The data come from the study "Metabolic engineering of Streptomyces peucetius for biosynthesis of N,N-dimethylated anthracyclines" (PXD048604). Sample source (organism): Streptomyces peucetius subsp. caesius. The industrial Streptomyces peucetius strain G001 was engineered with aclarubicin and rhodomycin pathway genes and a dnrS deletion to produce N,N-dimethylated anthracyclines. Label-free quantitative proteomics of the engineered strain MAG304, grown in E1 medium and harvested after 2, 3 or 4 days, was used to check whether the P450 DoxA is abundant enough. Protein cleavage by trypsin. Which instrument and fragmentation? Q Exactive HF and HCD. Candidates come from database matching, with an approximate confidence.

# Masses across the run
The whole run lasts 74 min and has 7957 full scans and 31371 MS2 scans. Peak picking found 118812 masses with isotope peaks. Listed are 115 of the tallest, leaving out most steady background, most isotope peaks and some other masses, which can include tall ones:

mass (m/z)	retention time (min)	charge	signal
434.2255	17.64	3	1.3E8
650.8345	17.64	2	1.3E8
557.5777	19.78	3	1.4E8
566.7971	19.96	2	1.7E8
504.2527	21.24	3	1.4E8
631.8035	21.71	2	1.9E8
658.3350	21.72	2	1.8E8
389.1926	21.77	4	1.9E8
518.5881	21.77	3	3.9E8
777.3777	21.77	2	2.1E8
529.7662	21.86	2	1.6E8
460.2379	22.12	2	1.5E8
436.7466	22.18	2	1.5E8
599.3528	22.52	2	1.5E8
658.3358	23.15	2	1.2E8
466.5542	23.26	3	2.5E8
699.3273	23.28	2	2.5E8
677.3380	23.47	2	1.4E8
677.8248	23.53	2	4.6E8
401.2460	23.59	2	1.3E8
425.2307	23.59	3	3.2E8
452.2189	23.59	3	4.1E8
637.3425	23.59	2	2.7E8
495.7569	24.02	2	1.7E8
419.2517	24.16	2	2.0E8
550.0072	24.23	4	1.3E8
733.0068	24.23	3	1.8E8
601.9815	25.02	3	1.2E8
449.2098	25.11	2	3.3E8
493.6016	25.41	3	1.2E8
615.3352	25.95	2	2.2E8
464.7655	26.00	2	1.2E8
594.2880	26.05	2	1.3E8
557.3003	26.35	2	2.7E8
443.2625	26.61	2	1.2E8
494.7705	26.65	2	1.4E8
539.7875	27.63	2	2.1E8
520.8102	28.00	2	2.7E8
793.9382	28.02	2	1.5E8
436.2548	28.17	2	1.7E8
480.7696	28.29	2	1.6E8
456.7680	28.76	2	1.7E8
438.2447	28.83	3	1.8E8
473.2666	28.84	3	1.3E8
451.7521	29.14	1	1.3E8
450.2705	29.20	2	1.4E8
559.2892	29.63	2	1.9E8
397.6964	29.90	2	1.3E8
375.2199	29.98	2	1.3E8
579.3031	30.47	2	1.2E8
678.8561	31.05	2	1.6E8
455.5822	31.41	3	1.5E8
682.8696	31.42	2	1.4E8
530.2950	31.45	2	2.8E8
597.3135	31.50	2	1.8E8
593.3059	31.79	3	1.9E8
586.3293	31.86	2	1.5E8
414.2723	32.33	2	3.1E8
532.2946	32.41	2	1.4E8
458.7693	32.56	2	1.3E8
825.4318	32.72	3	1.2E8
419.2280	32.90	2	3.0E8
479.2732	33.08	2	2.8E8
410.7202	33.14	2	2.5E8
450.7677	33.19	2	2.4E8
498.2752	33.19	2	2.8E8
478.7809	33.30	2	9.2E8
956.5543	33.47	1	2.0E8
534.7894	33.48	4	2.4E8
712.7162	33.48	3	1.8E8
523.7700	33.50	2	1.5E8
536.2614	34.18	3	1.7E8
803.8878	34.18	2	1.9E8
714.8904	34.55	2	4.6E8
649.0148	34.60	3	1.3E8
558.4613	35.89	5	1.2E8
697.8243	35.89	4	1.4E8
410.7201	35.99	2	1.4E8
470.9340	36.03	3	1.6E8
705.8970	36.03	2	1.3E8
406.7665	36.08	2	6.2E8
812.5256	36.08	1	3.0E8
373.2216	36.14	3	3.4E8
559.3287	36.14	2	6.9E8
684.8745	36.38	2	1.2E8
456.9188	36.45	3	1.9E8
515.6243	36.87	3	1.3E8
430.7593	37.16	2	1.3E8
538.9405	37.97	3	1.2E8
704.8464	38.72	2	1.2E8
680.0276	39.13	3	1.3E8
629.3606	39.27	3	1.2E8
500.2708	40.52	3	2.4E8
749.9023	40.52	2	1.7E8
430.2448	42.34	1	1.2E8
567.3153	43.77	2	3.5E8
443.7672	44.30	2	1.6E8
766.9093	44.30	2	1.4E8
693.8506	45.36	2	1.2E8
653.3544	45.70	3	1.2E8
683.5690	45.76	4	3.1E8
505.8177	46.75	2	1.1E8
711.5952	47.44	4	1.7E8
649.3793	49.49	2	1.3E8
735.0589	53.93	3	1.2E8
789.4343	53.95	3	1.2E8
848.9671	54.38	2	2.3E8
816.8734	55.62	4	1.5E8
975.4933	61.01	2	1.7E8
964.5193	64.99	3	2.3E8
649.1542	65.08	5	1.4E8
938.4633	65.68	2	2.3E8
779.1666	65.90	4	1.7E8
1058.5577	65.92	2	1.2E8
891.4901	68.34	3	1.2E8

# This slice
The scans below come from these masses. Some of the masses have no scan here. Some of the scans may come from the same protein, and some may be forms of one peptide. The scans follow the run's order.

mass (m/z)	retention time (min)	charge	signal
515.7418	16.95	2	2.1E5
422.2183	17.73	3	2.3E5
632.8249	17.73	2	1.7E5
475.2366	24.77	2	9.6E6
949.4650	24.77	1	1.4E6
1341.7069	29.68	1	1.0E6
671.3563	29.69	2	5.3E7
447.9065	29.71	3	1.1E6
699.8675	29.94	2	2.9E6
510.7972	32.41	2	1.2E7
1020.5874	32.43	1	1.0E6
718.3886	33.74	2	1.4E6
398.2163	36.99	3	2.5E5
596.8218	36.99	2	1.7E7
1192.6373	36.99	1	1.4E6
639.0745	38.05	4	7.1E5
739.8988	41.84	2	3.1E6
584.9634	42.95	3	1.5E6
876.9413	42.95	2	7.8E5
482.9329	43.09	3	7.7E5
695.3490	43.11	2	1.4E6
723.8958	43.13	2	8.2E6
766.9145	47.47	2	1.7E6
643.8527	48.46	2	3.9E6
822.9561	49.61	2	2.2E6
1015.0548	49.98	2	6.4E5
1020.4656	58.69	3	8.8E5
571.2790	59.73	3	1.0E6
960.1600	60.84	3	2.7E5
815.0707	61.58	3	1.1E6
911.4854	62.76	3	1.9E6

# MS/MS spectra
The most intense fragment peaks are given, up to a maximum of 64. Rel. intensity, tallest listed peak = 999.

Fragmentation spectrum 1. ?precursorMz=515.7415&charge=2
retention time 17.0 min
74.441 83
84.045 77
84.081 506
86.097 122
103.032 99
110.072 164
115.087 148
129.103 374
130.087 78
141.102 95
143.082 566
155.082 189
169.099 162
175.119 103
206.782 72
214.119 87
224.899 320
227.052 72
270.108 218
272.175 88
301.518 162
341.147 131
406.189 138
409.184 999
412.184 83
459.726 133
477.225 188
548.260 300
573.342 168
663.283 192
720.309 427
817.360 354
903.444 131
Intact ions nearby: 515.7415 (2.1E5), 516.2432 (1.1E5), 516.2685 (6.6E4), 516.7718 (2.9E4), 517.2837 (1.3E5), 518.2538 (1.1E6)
Proposed sequence: AAAPGDAAAC[Carbamidomethyl]R (0.99)
Peak labels: a2 = 115.087, int AP-CO = 141.102, b2 = 143.082, int PG = 155.082, int AP = 169.099, y1 = 175.119, b3 = 214.119, int PGD = 270.108, int APGD = 341.147, y3 = 406.189, y8++ = 409.184, int PGDAA = 412.184, y4 = 477.225, y5 = 548.260, y6 = 663.283, y7 = 720.309, y8 = 817.360

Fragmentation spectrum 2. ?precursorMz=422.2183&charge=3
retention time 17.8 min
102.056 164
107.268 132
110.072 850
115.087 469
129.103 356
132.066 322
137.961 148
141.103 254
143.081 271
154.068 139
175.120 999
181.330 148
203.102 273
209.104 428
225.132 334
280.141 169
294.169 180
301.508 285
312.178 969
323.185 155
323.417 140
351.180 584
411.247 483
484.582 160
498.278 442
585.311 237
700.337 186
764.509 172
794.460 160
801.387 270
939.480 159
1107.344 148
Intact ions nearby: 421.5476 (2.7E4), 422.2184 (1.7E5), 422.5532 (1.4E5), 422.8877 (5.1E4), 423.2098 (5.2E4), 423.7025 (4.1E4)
Proposed sequence: AAAHLTDSSVHR (0.99)
Peak labels: immonium H = 110.072, a2 = 115.087, b2 = 143.081, y1 = 175.120, int AH = 209.104, int AAH = 280.141, y2-H2O = 294.169, y2 = 312.178, a4 = 323.185, b4 = 351.180, y3 = 411.247, y4 = 498.278, y5 = 585.311, y6 = 700.337, y7 = 801.387

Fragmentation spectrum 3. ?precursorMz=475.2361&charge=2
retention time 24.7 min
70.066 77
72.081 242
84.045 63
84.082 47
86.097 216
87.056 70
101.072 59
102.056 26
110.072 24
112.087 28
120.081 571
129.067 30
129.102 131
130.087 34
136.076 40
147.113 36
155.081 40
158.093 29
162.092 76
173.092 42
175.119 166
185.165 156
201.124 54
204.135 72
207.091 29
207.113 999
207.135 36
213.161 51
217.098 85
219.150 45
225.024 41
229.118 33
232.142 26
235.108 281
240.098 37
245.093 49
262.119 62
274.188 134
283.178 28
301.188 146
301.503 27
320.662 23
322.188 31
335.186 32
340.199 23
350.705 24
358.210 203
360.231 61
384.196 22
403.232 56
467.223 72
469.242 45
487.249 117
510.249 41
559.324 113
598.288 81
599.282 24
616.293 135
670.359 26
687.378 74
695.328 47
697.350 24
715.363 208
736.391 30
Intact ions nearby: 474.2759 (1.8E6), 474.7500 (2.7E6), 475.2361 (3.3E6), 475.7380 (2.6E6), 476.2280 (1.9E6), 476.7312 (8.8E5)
Proposed sequence: SFVEEGPGK (0.99)
From: Enoyl-CoA hydratase-related protein (OGH68_25760, A0ABY6IED3)
Peak labels: immonium P = 70.066, immonium V = 72.081, immonium E-H2O = 84.045, immonium K-NH3 = 84.082, immonium E = 102.056, immonium F = 120.081, y1-H2O = 129.102, y1-NH3 = 130.087, y1 = 147.113, int GP = 155.081, int VE-CO = 201.124, y2 = 204.135, a2 = 207.113, b2-H2O = 217.098, int VE = 229.118, b2 = 235.108, y3-H2O = 283.178, y3 = 301.188, y4-H2O = 340.199, y4 = 358.210, y5-H2O = 469.242, y5 = 487.249, y6-H2O = 598.288, y6 = 616.293, y7-H2O = 697.350, y7 = 715.363

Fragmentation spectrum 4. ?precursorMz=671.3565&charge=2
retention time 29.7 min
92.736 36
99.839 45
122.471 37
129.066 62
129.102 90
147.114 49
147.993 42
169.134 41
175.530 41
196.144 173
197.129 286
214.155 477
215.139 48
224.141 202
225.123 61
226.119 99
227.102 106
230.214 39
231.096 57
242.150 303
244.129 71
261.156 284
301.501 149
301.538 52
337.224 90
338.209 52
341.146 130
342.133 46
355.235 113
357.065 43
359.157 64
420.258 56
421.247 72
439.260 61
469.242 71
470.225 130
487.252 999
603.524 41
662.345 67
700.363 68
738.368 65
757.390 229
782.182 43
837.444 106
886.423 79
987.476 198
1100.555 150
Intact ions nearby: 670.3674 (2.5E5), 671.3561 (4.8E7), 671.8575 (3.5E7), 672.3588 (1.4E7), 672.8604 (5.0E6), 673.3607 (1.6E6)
Proposed sequence: QLITEGGGVPENK (0.99)
Peak labels: y1-H2O = 129.102, y1 = 147.114, int VP-CO = 169.134, int VP = 197.129, a2 = 214.155, int IT = 215.139, b2-H2O = 224.141, b2-NH3 = 225.123, int PE = 227.102, int TE = 231.096, b2 = 242.150, y2-NH3 = 244.129, y2 = 261.156, b3-H2O = 337.224, b3-NH3 = 338.209, int PEN = 341.146, b3 = 355.235, b4-NH3 = 439.260, y4-H2O = 469.242, y4-NH3 = 470.225, y4 = 487.252, precursor-H2O++ = 662.345, y7 = 700.363, y8 = 757.390, b9-H2O = 837.444, y9 = 886.423, y10 = 987.476, y11 = 1100.555

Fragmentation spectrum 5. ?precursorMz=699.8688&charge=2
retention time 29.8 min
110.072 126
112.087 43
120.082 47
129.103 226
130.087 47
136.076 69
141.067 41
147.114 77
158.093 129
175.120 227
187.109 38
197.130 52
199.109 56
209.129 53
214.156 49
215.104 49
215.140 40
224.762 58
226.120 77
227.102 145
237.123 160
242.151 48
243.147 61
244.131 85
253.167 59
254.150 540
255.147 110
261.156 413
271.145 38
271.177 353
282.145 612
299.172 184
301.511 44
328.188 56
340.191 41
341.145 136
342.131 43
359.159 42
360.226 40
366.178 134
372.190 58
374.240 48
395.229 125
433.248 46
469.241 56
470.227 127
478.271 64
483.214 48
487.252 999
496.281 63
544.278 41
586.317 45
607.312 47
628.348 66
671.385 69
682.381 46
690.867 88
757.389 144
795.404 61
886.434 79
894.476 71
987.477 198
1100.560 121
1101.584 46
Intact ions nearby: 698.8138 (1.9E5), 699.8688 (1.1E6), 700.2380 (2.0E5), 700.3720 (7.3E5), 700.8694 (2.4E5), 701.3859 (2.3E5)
Proposed sequence: [Carbamidomethyl]-QLITEGGGVPENK (0.45)
Peak labels: y1-H2O = 129.103, y1-NH3 = 130.087, y1 = 147.114, a1 = 158.093, int VP = 197.130, int PE-CO = 199.109, int IT = 215.140, int PE = 227.102, y2-H2O = 243.147, y2-NH3 = 244.131, int GVP = 254.150, y2 = 261.156, a2 = 271.177, b2-NH3 = 282.145, b2 = 299.172, int PEN = 341.145, y3-H2O = 372.190, b3-NH3 = 395.229, y4-H2O = 469.241, y4-NH3 = 470.227, y4 = 487.252, b4-NH3 = 496.281, y5 = 586.317, precursor-H2O++ = 690.867, y8 = 757.389, b8-H2O = 795.404, y9 = 886.434, b9-H2O = 894.476, y10 = 987.477, y11 = 1100.560

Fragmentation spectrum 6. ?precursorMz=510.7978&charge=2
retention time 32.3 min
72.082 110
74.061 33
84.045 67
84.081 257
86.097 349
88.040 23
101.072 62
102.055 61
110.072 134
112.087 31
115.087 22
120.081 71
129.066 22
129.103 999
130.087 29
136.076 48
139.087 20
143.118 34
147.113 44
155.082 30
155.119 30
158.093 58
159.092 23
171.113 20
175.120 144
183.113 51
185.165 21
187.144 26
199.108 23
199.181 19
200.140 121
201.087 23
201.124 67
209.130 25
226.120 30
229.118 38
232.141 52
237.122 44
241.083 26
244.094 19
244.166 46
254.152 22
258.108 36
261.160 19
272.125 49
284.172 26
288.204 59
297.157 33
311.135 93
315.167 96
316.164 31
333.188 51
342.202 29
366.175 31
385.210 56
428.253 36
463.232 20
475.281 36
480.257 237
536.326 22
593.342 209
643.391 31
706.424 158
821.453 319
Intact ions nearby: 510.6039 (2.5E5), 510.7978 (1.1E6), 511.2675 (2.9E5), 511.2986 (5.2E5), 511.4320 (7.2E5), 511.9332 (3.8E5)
Proposed sequence: AKDLIFTGR (0.99)
From: Enoyl-CoA hydratase-related protein (OGH68_25760, A0ABY6IED3)
Peak labels: immonium T = 74.061, immonium K-NH3 = 84.081, immonium L/I = 86.097, immonium D = 88.040, immonium R-NH3 = 112.087, immonium F = 120.081, y1-NH3 = 158.093, y1 = 175.120, b2-NH3 = 183.113, b2 = 200.140, int DL-CO = 201.124, int DL = 229.118, y2 = 232.141, int IF = 261.160, b3-H2O = 297.157, b3 = 315.167, y3-NH3 = 316.164, y3 = 333.188, int DLI = 342.202, b4 = 428.253, y4-NH3 = 463.232, y8++ = 475.281, y4 = 480.257, y5 = 593.342, y6 = 706.424, y7 = 821.453

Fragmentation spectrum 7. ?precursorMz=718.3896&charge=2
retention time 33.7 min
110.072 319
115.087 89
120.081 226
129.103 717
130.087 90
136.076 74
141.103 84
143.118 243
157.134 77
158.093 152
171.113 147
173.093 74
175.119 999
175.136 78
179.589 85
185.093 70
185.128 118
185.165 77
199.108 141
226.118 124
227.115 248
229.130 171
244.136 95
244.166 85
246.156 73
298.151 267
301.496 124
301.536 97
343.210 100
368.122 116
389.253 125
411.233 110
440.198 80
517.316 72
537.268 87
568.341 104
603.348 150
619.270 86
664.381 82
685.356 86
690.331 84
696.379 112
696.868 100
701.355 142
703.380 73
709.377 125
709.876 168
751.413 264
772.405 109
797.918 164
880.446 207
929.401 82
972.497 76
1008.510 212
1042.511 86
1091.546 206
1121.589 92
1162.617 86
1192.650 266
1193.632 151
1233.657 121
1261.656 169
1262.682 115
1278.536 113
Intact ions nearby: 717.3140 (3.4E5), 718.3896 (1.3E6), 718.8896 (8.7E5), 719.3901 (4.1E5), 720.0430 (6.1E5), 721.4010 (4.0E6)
Proposed sequence: SRALQESFTAVAR (0.99)
From: Enoyl-CoA hydratase-related protein (OGH68_25760, A0ABY6IED3)
Peak labels: immonium F = 120.081, int AV-CO = 143.118, int AL-CO = 157.134, y1-NH3 = 158.093, int AV = 171.113, int TA = 173.093, y1 = 175.119, int AL = 185.128, b2-NH3 = 227.115, y2-NH3 = 229.130, b2 = 244.136, y2 = 246.156, b3-NH3 = 298.151, b4-NH3 = 411.233, y5 = 517.316, b10-H2O++ = 537.268, y6 = 664.381, b6 = 685.356, precursor-H2O++ = 709.377, precursor-NH3++ = 709.876, y7 = 751.413, b7 = 772.405, y8 = 880.446, y9 = 1008.510, b10 = 1091.546, y10 = 1121.589, y11 = 1192.650, a12 = 1233.657, b12 = 1261.656

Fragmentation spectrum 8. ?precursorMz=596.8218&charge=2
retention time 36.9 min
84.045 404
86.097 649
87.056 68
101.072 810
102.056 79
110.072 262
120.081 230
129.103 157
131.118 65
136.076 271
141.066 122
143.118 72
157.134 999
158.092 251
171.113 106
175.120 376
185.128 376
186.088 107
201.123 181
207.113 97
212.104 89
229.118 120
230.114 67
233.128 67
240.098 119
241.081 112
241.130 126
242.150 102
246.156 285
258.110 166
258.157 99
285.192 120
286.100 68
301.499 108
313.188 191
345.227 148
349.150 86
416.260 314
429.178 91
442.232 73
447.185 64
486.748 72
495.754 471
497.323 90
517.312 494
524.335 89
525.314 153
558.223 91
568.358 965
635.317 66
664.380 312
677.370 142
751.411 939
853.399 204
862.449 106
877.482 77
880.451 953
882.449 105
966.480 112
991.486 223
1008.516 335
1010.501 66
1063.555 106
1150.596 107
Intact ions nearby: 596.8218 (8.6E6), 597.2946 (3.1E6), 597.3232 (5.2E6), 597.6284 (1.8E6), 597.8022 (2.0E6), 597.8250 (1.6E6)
Relative to scan 7, this peptide measures about 243.14 Da lighter. Recurring here: that scan's y1, y2, y5, y6, y7, y8 and y9. Shifted by that mass: scan 7's b6 to 442.232 (b4 here).
Proposed sequence: ALQESFTAVAR (0.99)
From: Enoyl-CoA hydratase-related protein (OGH68_25760, A0ABY6IED3)
Peak labels: immonium E-H2O = 84.045, immonium L/I = 86.097, immonium Q = 101.072, immonium E = 102.056, immonium F = 120.081, int AV-CO = 143.118, a2 = 157.134, y1-NH3 = 158.092, int AV = 171.113, y1 = 175.120, b2 = 185.128, int QE-CO = 230.114, int QE-H2O = 240.098, int LQ = 242.150, y2 = 246.156, int QE = 258.110, a3 = 285.192, b3 = 313.188, y3 = 345.227, y4 = 416.260, b4 = 442.232, y9-H2O++ = 495.754, y5 = 517.312, y6 = 664.380, y7 = 751.411, y8-H2O = 862.449, y8 = 880.451, y9-NH3 = 991.486, y9 = 1008.516
Likely interfering peptide: NAYPGHSGETVNLQFR, charge 3, m/z 597.30; its peaks: b2 = 186.088, b3 = 349.150, y5 = 677.370, y9 = 1063.555, y10 = 1150.596

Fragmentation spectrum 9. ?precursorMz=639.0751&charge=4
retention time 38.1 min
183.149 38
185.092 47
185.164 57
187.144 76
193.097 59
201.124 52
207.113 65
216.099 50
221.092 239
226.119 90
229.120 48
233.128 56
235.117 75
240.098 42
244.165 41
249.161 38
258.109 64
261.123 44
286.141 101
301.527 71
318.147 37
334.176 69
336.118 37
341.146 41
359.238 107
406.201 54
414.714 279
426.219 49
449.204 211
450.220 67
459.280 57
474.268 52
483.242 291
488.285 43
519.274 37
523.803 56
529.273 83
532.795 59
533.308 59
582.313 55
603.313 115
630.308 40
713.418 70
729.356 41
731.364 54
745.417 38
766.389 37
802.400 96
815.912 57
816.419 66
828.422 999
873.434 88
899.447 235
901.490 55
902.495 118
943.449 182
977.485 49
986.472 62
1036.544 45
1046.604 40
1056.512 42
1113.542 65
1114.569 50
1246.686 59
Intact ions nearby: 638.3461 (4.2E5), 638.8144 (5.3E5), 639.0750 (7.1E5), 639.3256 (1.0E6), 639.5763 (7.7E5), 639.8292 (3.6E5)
Proposed sequence: ALKPHLLGSEVM[Oxidation]GSMSPYGVGGGHR (0.55); alternatively ALKPHLLGSEVMGSM[Oxidation]SPYGVGGGHR (0.30)
These differ only in where the modification sits.
From: N-acetyl-gamma-glutamyl-phosphate reductase (argC, A0ABY6I2N1)
Peak labels, taking the likeliest candidate: y4 = 426.219, y9++ = 450.220, b9++ = 459.280, y5 = 483.242, b10++ = 523.803, y6 = 582.313, y8 = 802.400, y9 = 899.447, b19-H2O++ = 977.485, y10 = 986.472, b10 = 1046.604

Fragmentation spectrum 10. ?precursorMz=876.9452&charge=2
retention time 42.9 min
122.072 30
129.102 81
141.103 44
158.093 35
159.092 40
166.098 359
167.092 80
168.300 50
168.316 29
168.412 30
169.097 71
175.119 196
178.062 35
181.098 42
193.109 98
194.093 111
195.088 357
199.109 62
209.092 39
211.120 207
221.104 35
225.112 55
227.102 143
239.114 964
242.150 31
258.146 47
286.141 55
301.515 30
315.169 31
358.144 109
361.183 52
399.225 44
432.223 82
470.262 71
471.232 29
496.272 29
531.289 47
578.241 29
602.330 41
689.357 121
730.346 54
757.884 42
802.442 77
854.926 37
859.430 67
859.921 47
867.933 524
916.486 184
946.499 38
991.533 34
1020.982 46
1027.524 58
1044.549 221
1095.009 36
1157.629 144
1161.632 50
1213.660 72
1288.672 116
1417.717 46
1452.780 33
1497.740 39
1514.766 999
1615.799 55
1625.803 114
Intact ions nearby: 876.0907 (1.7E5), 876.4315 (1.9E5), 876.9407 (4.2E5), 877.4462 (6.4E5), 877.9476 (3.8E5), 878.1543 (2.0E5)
Proposed sequence: HTPEMIQNLSAVAGER (0.99)
From: N-acetyl-gamma-glutamyl-phosphate reductase (argC, A0ABY6I2N1)
Peak labels: y1-NH3 = 158.093, y1 = 175.119, int TP-H2O = 181.098, int TP = 199.109, int PE-H2O = 209.092, a2 = 211.120, b2-H2O = 221.104, int PE = 227.102, b2 = 239.114, int IQ = 242.150, int SAV = 258.146, int NLS = 315.169, int PEM = 358.144, y3 = 361.183, y4 = 432.223, y5 = 531.289, b5-H2O = 578.241, y6 = 602.330, y7 = 689.357, y14++ = 757.884, y8 = 802.442, precursor-H2O++ = 867.933, y9 = 916.486, y10-NH3 = 1027.524, y10 = 1044.549, y11 = 1157.629, y12 = 1288.672, y13 = 1417.717, y14-NH3 = 1497.740, y14 = 1514.766, y15 = 1615.799

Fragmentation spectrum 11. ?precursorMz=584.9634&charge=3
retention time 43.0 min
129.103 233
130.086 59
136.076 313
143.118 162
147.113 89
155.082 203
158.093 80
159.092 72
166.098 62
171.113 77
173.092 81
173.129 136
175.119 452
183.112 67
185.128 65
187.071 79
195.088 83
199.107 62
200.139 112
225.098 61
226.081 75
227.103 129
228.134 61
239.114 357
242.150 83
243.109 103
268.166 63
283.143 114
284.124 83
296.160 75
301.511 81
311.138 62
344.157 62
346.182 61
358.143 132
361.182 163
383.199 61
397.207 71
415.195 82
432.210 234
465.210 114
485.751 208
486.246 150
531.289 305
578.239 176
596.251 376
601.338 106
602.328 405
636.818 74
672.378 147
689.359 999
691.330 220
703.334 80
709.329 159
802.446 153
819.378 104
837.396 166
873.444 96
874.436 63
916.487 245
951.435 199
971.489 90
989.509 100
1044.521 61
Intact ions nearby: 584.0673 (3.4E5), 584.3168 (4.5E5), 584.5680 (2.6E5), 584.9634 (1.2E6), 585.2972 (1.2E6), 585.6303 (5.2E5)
The same neutral mass as scan 10, at another charge and at about the same time. Recurring here: scan 10's b2, y1, y3, y5, y6, y7, y8 and y9.
Proposed sequence: HTPEMIQNLSAVAGER (0.99)
From: N-acetyl-gamma-glutamyl-phosphate reductase (argC, A0ABY6I2N1)
Peak labels: int AV-CO = 143.118, y1-NH3 = 158.093, int AV = 171.113, y1 = 175.119, int GE = 187.071, int TP = 199.107, int NL-CO = 200.139, int PE = 227.103, int NL = 228.134, b2 = 239.114, int IQ = 242.150, int QN = 243.109, y3-NH3 = 344.157, int PEM = 358.143, y3 = 361.182, y4-NH3 = 415.195, b4 = 465.210, y5 = 531.289, b5-H2O = 578.239, b5 = 596.251, y6 = 602.328, y7 = 689.359, b6-H2O = 691.330, b6 = 709.329, y8 = 802.446, b7-H2O = 819.378, b7 = 837.396, y9 = 916.487, b8 = 951.435

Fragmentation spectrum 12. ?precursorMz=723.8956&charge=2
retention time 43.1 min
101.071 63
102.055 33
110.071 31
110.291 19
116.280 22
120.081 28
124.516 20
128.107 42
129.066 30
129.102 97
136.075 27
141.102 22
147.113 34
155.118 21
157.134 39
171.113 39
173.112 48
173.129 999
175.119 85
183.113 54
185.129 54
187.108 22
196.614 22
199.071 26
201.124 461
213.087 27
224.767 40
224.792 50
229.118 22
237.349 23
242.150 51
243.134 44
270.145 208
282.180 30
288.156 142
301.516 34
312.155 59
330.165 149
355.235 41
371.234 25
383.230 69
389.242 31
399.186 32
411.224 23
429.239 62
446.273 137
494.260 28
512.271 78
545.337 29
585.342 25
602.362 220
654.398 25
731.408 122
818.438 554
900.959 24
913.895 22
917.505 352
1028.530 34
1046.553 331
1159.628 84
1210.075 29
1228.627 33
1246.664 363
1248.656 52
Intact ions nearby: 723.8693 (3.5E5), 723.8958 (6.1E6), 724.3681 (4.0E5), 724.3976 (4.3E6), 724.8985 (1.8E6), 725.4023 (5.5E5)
Proposed sequence: TVSLEVSEGVGTIR (0.99)
From: Enoyl-CoA hydratase-related protein (OGH68_25760, A0ABY6IED3)
Peak labels: immonium E = 102.055, a2 = 173.129, y1 = 175.119, b2-H2O = 183.113, int VS = 187.108, b2 = 201.124, int EV = 229.118, int LE = 243.134, b3-H2O = 270.145, b3 = 288.156, int SLE-H2O = 312.155, int SLE = 330.165, b4-H2O = 383.230, y4 = 446.273, b5-H2O = 512.271, y5 = 545.337, y6-NH3 = 585.342, y6 = 602.362, y7 = 731.408, y8 = 818.438, y9 = 917.505, y10-H2O = 1028.530, y10 = 1046.553, y11 = 1159.628, y12 = 1246.664

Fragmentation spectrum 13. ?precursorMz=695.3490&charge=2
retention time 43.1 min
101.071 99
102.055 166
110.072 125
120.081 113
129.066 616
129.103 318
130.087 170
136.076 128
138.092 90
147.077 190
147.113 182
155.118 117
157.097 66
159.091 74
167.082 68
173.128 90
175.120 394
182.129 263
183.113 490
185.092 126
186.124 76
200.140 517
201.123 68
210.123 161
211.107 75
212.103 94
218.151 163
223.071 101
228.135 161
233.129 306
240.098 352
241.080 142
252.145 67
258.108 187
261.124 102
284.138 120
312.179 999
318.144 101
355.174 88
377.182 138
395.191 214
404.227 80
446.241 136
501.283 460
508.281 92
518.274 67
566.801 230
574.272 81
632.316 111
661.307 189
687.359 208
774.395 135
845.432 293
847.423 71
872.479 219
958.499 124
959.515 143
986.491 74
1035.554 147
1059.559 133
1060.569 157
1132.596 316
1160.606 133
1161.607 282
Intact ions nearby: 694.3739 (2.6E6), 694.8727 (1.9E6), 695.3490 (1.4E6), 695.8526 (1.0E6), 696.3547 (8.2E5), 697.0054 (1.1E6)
Proposed sequence: EQPYGKWPWAK (0.90)
Peak labels: immonium Q = 101.071, a1 = 102.055, y1-H2O = 129.103, y1-NH3 = 130.087, immonium Y = 136.076, y1 = 147.113, immonium W = 159.091, y2-H2O = 200.140, y2-NH3 = 201.123, y2 = 218.151, b2-H2O = 240.098, b2-NH3 = 241.080, b2 = 258.108, int PYG = 318.144, int PWA = 355.174, y3 = 404.227, int PYGK = 446.241, y4 = 501.283, y8++ = 518.274, y9++ = 566.801, int PYGKW = 632.316, y5 = 687.359, y7 = 872.479, y8 = 1035.554, y9 = 1132.596

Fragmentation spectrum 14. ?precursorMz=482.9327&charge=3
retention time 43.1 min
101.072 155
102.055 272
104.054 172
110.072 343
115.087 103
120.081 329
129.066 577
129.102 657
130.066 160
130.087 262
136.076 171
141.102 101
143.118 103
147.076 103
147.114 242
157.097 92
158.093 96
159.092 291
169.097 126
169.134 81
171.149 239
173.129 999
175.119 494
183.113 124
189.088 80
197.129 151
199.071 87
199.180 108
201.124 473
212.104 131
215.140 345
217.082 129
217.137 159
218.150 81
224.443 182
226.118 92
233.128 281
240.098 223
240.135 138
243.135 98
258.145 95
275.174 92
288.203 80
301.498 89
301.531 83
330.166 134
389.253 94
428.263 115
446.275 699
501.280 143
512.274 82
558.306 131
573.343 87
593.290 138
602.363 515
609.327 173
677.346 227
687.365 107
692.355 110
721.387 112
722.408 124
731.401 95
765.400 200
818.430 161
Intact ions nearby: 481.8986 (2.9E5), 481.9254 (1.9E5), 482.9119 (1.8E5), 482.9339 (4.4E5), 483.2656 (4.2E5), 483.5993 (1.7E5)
The same neutral mass as scan 12, at another charge and at about the same time. The peaks in common include scan 12's b2, y1, y4, y6, y7 and y8.
Proposed sequence: TVSLEVSEGVGTIR (0.99)
From: Enoyl-CoA hydratase-related protein (OGH68_25760, A0ABY6IED3)
Peak labels: immonium E = 102.055, y1-NH3 = 158.093, a2 = 173.129, y1 = 175.119, b2-H2O = 183.113, b2 = 201.124, int VGT-H2O = 240.135, int VGT = 258.145, y2 = 288.203, int SLE = 330.166, y3 = 389.253, y4-H2O = 428.263, y4 = 446.275, b5-H2O = 512.274, y6 = 602.363, y7 = 731.401, y8 = 818.430

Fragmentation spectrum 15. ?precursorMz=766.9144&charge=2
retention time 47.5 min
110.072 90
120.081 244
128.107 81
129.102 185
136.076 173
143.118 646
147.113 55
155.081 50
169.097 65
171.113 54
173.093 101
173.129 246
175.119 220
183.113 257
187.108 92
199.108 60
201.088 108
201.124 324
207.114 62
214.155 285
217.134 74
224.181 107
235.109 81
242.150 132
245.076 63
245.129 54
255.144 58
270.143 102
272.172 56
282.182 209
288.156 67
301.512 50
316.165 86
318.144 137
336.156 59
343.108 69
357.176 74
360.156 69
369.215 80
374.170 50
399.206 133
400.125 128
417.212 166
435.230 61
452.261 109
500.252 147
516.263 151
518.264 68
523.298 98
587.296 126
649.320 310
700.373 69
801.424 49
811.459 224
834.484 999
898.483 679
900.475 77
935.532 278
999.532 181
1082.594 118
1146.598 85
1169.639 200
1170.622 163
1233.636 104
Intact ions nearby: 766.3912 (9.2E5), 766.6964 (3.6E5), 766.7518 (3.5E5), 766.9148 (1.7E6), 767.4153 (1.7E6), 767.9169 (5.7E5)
Proposed sequence: VTVSFTPTLAPM[Oxidation]PR (0.99)
From: N-acetyl-gamma-glutamyl-phosphate reductase (argC, A0ABY6I2N1)
Peak labels: immonium F = 120.081, a2 = 173.129, y1 = 175.119, b2-H2O = 183.113, b2 = 201.124, y2-NH3 = 255.144, int TVS-H2O = 270.143, y2 = 272.172, b3-H2O = 282.182, int TVS = 288.156, int SFT-H2O = 318.144, int SFT = 336.156, b4-H2O = 369.215, y4-CH4SO = 452.261, y4 = 516.263, y5-CH4SO = 523.298, y5 = 587.296, y6 = 700.373, y7 = 801.424, y8-CH4SO = 834.484, y8 = 898.483, y9-CH4SO = 935.532, y9 = 999.532, y10-CH4SO = 1082.594, y10 = 1146.598, y11-CH4SO = 1169.639, y11 = 1233.636

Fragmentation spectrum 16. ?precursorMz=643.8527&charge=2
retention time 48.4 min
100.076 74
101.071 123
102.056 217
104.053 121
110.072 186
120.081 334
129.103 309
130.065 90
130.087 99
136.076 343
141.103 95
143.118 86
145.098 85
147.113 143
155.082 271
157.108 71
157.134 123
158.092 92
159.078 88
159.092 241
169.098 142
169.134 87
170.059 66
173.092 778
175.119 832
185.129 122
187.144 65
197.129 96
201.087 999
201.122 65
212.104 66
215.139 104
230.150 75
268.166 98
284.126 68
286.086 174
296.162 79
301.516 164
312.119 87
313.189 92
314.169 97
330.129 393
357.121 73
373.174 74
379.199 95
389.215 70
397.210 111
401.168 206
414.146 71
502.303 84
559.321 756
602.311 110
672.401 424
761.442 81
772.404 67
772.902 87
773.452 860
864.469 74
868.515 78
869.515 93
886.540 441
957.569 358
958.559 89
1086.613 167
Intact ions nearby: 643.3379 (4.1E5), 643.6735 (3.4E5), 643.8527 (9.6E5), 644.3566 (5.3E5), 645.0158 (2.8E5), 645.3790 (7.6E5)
Proposed sequence: AEEALTLGLVDR (0.99)
From: Enoyl-CoA hydratase-related protein (OGH68_25760, A0ABY6IED3)
Peak labels: immonium E = 102.056, y1-H2O = 157.108, int AL-CO = 157.134, y1-NH3 = 158.092, a2 = 173.092, y1 = 175.119, int AL = 185.129, int LT-CO = 187.144, int LT-H2O = 197.129, b2 = 201.087, int LT = 215.139, int EAL-H2O = 296.162, b3-H2O = 312.119, int EAL = 314.169, b3 = 330.129, a4 = 373.174, y3 = 389.215, b4 = 401.168, y4 = 502.303, y5 = 559.321, y6 = 672.401, y7 = 773.452, y8-H2O = 868.515, y8-NH3 = 869.515, y8 = 886.540, y9 = 957.569, y10 = 1086.613

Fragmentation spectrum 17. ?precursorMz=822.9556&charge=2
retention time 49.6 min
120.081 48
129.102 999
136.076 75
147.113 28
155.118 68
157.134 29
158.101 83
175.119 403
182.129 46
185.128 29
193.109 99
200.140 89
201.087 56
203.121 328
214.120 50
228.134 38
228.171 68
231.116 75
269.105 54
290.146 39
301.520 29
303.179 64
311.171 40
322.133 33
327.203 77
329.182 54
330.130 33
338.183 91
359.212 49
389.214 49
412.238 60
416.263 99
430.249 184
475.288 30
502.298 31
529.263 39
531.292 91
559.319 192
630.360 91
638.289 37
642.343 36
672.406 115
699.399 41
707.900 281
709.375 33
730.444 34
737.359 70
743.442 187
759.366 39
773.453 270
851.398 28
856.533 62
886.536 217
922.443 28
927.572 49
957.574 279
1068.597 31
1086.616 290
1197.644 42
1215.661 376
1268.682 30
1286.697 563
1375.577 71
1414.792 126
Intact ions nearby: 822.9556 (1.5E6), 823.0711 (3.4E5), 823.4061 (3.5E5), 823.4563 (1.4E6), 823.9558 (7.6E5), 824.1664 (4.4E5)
Compared with scan 16, the neutral mass is about 358.21 Da heavier. Shared peaks include that scan's y3, y4, y5, y6, y7, y8, y9 and y10. Moved by the same mass: that scan's b4 to 759.366 (b7 here).
Proposed sequence: MVKAEEALTLGLVDR (0.99)
From: Enoyl-CoA hydratase-related protein (OGH68_25760, A0ABY6IED3)
Peak labels: int AL-CO = 157.134, y1 = 175.119, int AL = 185.128, int KA = 200.140, int AE = 201.087, a2 = 203.121, int VK = 228.171, b2 = 231.116, y2 = 290.146, int KAE-H2O = 311.171, int KAE = 329.182, int AEE = 330.130, b3 = 359.212, y3 = 389.214, b4-H2O = 412.238, b4 = 430.249, y4 = 502.298, y5 = 559.319, y6 = 672.406, y13++ = 707.900, b7 = 759.366, y7 = 773.453, y8 = 886.536, y9 = 957.574, y10 = 1086.616, y11-H2O = 1197.644, y11 = 1215.661, y12-H2O = 1268.682, y12 = 1286.697, y13 = 1414.792

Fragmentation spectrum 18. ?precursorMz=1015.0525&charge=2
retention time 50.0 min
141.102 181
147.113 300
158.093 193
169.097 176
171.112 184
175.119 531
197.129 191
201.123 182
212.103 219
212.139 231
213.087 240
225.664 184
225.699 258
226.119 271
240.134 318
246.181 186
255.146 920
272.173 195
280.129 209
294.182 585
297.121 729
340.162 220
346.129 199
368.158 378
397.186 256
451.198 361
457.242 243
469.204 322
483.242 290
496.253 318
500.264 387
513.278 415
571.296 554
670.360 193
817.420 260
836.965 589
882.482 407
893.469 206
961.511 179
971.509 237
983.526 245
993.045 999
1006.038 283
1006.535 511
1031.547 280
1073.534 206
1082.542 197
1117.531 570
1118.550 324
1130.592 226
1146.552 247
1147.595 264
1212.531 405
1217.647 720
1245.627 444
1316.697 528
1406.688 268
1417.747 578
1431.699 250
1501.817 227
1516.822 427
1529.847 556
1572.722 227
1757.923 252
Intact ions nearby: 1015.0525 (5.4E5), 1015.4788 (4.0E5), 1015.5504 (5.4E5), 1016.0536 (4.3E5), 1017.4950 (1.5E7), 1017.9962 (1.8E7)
Proposed sequence: VAGERVTVSFTPTLAPMPR (0.99)
From: N-acetyl-gamma-glutamyl-phosphate reductase (argC, A0ABY6I2N1)
Peak labels: int AP-CO = 141.102, y1-NH3 = 158.093, int AP = 169.097, b2 = 171.112, y1 = 175.119, int VT = 201.123, y2-NH3 = 255.146, y2 = 272.173, y4-NH3 = 483.242, b5-NH3 = 496.253, y4 = 500.264, b5 = 513.278, y5 = 571.296, y15++ = 836.965, y8 = 882.482, y9 = 983.526, precursor-H2O++ = 1006.038, precursor-NH3++ = 1006.535, y10 = 1130.592, b11 = 1147.595, y11 = 1217.647, y12 = 1316.697, y13 = 1417.747, y14 = 1516.822, b15 = 1529.847, b17 = 1757.923

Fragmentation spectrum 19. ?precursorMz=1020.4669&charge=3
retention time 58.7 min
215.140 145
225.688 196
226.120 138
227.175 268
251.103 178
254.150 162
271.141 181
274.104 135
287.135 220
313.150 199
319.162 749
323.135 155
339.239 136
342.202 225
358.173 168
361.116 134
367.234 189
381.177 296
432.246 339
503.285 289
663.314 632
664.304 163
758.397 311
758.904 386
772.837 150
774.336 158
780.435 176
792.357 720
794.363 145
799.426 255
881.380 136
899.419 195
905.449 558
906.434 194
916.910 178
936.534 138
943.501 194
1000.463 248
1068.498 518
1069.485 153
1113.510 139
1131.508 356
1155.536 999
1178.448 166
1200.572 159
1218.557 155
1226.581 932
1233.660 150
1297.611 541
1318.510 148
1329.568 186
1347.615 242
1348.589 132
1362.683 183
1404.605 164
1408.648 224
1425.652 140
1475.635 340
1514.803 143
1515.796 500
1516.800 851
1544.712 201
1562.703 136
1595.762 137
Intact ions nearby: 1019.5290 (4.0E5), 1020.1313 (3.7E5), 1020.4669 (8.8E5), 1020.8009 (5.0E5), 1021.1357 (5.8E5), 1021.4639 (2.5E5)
Proposed sequence: LLDYQEHTMSEGASAQAASYIEC[Carbamidomethyl]AIDGK selected as M+1 (0.99)
Peak labels: b2 = 227.175, int SY = 251.103, int AQA = 271.141, int SEG = 274.104, int SAQ = 287.135, y3 = 319.162, b3 = 342.202, int ASAQ = 358.173, int EC[Carbamidomethyl]A = 361.116, y4 = 432.246, y5 = 503.285, y6 = 663.314, b14-H2O++ = 772.837, y7-H2O = 774.336, y7 = 792.357, b16++ = 881.380, b7 = 899.419, y8 = 905.449, b17++ = 916.910, b8 = 1000.463, y9 = 1068.498, b9-H2O = 1113.510, b9 = 1131.508, y10 = 1155.536, b10 = 1218.557, y11 = 1226.581, y12 = 1297.611, b11-H2O = 1329.568, b11 = 1347.615, b12 = 1404.605, y13-NH3 = 1408.648, y13 = 1425.652, b13 = 1475.635, b14 = 1562.703

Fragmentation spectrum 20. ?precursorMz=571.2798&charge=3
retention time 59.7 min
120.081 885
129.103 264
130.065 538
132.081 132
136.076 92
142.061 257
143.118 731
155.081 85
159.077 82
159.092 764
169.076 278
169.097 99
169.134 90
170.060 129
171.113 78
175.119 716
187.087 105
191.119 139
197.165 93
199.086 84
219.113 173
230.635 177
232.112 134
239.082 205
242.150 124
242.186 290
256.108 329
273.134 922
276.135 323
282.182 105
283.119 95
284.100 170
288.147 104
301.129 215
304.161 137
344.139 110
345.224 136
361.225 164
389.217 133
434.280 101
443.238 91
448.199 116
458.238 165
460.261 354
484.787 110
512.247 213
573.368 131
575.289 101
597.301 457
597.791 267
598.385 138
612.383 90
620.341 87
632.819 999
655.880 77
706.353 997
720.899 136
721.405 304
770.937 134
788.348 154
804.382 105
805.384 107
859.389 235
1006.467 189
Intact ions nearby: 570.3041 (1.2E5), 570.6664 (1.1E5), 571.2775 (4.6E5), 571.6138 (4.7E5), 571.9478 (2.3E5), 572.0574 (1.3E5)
Proposed sequence: NWFAGLFATEDRER (0.99)
From: Enoyl-CoA hydratase-related protein (OGH68_25760, A0ABY6IED3)
Peak labels: immonium F = 120.081, int GL-CO = 143.118, immonium W = 159.092, int GL = 171.113, y1 = 175.119, int FA-CO = 191.119, int FA = 219.113, y3++ = 230.635, int AGL = 242.150, a2 = 273.134, int FAG = 276.135, b2-H2O = 283.119, b2-NH3 = 284.100, y4++ = 288.147, b2 = 301.129, y2 = 304.161, int FAGL = 389.217, y3-NH3 = 443.238, b3 = 448.199, y3 = 460.261, y8++ = 512.247, y4 = 575.289, y10++ = 597.301, y11++ = 632.819, y12++ = 706.353, y6-NH3 = 788.348, y6 = 805.384, y7-NH3 = 859.389, y8-NH3 = 1006.467

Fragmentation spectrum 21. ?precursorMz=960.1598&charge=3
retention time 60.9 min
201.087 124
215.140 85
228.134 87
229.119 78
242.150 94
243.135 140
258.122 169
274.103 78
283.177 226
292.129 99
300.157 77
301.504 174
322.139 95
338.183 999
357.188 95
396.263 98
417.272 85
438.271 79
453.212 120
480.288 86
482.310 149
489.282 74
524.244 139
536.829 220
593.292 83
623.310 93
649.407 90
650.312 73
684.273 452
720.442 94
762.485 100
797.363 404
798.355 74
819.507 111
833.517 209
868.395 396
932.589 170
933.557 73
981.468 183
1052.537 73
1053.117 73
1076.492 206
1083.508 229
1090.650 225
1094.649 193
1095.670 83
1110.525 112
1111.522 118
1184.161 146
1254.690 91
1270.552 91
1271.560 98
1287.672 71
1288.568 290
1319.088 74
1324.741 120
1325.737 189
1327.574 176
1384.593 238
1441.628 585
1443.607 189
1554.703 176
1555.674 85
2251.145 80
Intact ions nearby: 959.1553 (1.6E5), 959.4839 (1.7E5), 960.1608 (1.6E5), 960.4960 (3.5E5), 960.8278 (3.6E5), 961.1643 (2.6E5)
Proposed sequence: [Carbamidomethyl]-IPKPVVAAVTGYALGGGC[Carbamidomethyl]ELALC[Carbamidomethyl]ADYR (0.55); alternatively IPK[Carbamidomethyl]PVVAAVTGYALGGGC[Carbamidomethyl]ELALC[Carbamidomethyl]ADYR (0.15)
These differ only in where the modification sits.
From: Enoyl-CoA hydratase-related protein (OGH68_25760, A0ABY6IED3), if the peptide is right
Peak labels, taking the likeliest candidate: int EL-CO = 215.140, int LGG = 228.134, int VAA = 242.150, int EL = 243.135, int GYA = 292.129, int TGY = 322.139, y2 = 338.183, b3 = 396.263, b8++ = 417.272, int PVVAA = 438.271, y3 = 453.212, y4 = 524.244, b11-H2O++ = 536.829, y5 = 684.273, b7 = 762.485, y6 = 797.363, b8 = 833.517, y7 = 868.395, b9 = 932.589, y8 = 981.468, b11 = 1090.650, y9 = 1110.525, y9 13C = 1111.522, y10 = 1270.552, y10 13C = 1271.560, b13 = 1324.741, b13 13C = 1325.737, y11 = 1327.574, y12 = 1384.593, y13 = 1441.628, y14 = 1554.703

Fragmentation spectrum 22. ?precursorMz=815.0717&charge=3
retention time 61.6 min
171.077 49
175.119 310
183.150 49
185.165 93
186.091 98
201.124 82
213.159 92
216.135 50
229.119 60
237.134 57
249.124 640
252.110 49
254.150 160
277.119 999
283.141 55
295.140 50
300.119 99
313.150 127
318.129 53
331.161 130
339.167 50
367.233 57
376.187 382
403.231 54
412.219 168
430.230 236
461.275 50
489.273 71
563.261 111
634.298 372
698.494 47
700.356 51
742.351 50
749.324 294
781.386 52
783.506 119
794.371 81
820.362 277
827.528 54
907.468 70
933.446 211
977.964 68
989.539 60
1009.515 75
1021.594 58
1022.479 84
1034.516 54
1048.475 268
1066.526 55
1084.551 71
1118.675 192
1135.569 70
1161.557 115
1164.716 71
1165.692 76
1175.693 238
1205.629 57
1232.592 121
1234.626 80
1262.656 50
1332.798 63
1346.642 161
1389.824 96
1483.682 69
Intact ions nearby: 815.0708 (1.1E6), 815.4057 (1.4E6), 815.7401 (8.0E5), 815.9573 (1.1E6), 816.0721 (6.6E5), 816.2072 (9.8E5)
Proposed sequence: FEVLLEQTHNALDLADAC[Carbamidomethyl]LDR (0.99)
Peak labels: y1 = 175.119, int VL-CO = 185.165, int EV-CO = 201.124, int VL = 213.159, int EV = 229.119, a2 = 249.124, int HN = 252.110, b2 = 277.119, b3 = 376.187, y3 = 403.231, a4 = 461.275, b4 = 489.273, y4 = 563.261, y5 = 634.298, y13++ = 742.351, y6 = 749.324, y7 = 820.362, y8 = 933.446, y17++ = 977.964, y18++ = 1034.516, y9 = 1048.475, y10 = 1161.557, y11 = 1232.592, y12 = 1346.642

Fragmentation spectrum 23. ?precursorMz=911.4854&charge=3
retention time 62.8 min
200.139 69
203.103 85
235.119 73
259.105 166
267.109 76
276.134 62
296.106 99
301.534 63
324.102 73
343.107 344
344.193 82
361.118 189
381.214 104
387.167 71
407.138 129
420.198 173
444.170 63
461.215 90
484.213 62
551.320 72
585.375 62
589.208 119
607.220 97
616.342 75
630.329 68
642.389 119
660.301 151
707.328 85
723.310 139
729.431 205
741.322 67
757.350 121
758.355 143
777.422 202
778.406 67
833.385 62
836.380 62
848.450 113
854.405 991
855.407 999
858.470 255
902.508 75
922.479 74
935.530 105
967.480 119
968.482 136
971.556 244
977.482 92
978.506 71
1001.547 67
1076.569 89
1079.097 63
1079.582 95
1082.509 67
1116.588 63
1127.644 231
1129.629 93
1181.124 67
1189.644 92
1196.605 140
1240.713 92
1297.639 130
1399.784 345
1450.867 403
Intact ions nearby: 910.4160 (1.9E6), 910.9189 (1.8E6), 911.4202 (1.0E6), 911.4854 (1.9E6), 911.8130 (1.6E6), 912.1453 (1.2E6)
Proposed sequence: TTSGDIGVMPGHQPLLGVLESGPVTIR selected as M+1 (0.50); alternatively TTSGDIGVMPGHQ[Deamidated]PLLGVLESGPVTIR (0.20)
The 1 Da shift has two readings: isotope or deamidation.
Peak labels, taking the likeliest candidate: b2 = 203.103, int PGHQ = 420.198, b5-H2O = 444.170, y5 = 585.375, y6 = 642.389, y7 = 729.431, y8 = 858.470, y18++ = 935.530, y9 = 971.556, y21++ = 1079.097, y11 = 1127.644, y12 = 1240.713, y14 = 1450.867

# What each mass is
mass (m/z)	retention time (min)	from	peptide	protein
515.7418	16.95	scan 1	AAAPGDAAAC[Carbamidomethyl]R	-
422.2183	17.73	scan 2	AAAHLTDSSVHR	-
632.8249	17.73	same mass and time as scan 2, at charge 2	AAAHLTDSSVHR	-
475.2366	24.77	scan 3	SFVEEGPGK	Enoyl-CoA hydratase-related protein (A0ABY6IED3)
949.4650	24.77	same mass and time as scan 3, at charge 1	SFVEEGPGK	Enoyl-CoA hydratase-related protein (A0ABY6IED3)
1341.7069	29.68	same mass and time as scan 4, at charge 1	QLITEGGGVPENK	-
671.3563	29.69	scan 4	QLITEGGGVPENK	-
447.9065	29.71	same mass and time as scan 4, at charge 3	QLITEGGGVPENK	-
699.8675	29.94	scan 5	[Carbamidomethyl]-QLITEGGGVPENK (only a guess)	-
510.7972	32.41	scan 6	AKDLIFTGR	Enoyl-CoA hydratase-related protein (A0ABY6IED3)
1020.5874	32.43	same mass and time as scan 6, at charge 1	AKDLIFTGR	Enoyl-CoA hydratase-related protein (A0ABY6IED3)
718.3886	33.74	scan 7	SRALQESFTAVAR	Enoyl-CoA hydratase-related protein (A0ABY6IED3)
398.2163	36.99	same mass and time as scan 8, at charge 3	ALQESFTAVAR	Enoyl-CoA hydratase-related protein (A0ABY6IED3)
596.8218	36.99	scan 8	ALQESFTAVAR	Enoyl-CoA hydratase-related protein (A0ABY6IED3)
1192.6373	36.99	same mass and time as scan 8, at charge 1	ALQESFTAVAR	Enoyl-CoA hydratase-related protein (A0ABY6IED3)
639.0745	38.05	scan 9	ALKPHLLGSEVM[Oxidation]GSMSPYGVGGGHR (site uncertain)	argC
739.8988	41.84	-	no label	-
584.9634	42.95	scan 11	HTPEMIQNLSAVAGER	argC
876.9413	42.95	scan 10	HTPEMIQNLSAVAGER	argC
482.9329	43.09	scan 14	TVSLEVSEGVGTIR	Enoyl-CoA hydratase-related protein (A0ABY6IED3)
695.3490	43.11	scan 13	EQPYGKWPWAK	-
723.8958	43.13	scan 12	TVSLEVSEGVGTIR	Enoyl-CoA hydratase-related protein (A0ABY6IED3)
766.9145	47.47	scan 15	VTVSFTPTLAPM[Oxidation]PR	argC
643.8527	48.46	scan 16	AEEALTLGLVDR	Enoyl-CoA hydratase-related protein (A0ABY6IED3)
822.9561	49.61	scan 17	MVKAEEALTLGLVDR	Enoyl-CoA hydratase-related protein (A0ABY6IED3)
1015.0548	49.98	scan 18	VAGERVTVSFTPTLAPMPR	argC
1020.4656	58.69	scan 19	LLDYQEHTMSEGASAQAASYIEC[Carbamidomethyl]AIDGK selected as M+1	-
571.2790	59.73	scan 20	NWFAGLFATEDRER	Enoyl-CoA hydratase-related protein (A0ABY6IED3)
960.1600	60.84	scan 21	[Carbamidomethyl]-IPKPVVAAVTGYALGGGC[Carbamidomethyl]ELALC[Carbamidomethyl]ADYR (uncertain)	Enoyl-CoA hydratase-related protein (A0ABY6IED3), if the peptide is right
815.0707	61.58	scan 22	FEVLLEQTHNALDLADAC[Carbamidomethyl]LDR	-
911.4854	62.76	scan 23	TTSGDIGVMPGHQPLLGVLESGPVTIR selected as M+1 (uncertain)	-

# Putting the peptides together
- Scans 3, 6, 7, 8, 12, 14, 16, 17 and 20: 8 peptides of Enoyl-CoA hydratase-related protein (OGH68_25760, A0ABY6IED3). These scans cover residues 2-15, 78-90, 153-176, 226-239 and 243-251 of its 255 residues. Scan 21 may belong here too.
- Scans 9, 10, 11, 15 and 18: 4 peptides of N-acetyl-gamma-glutamyl-phosphate reductase (argC, A0ABY6I2N1). These scans cover residues 182-236 of its 342 residues.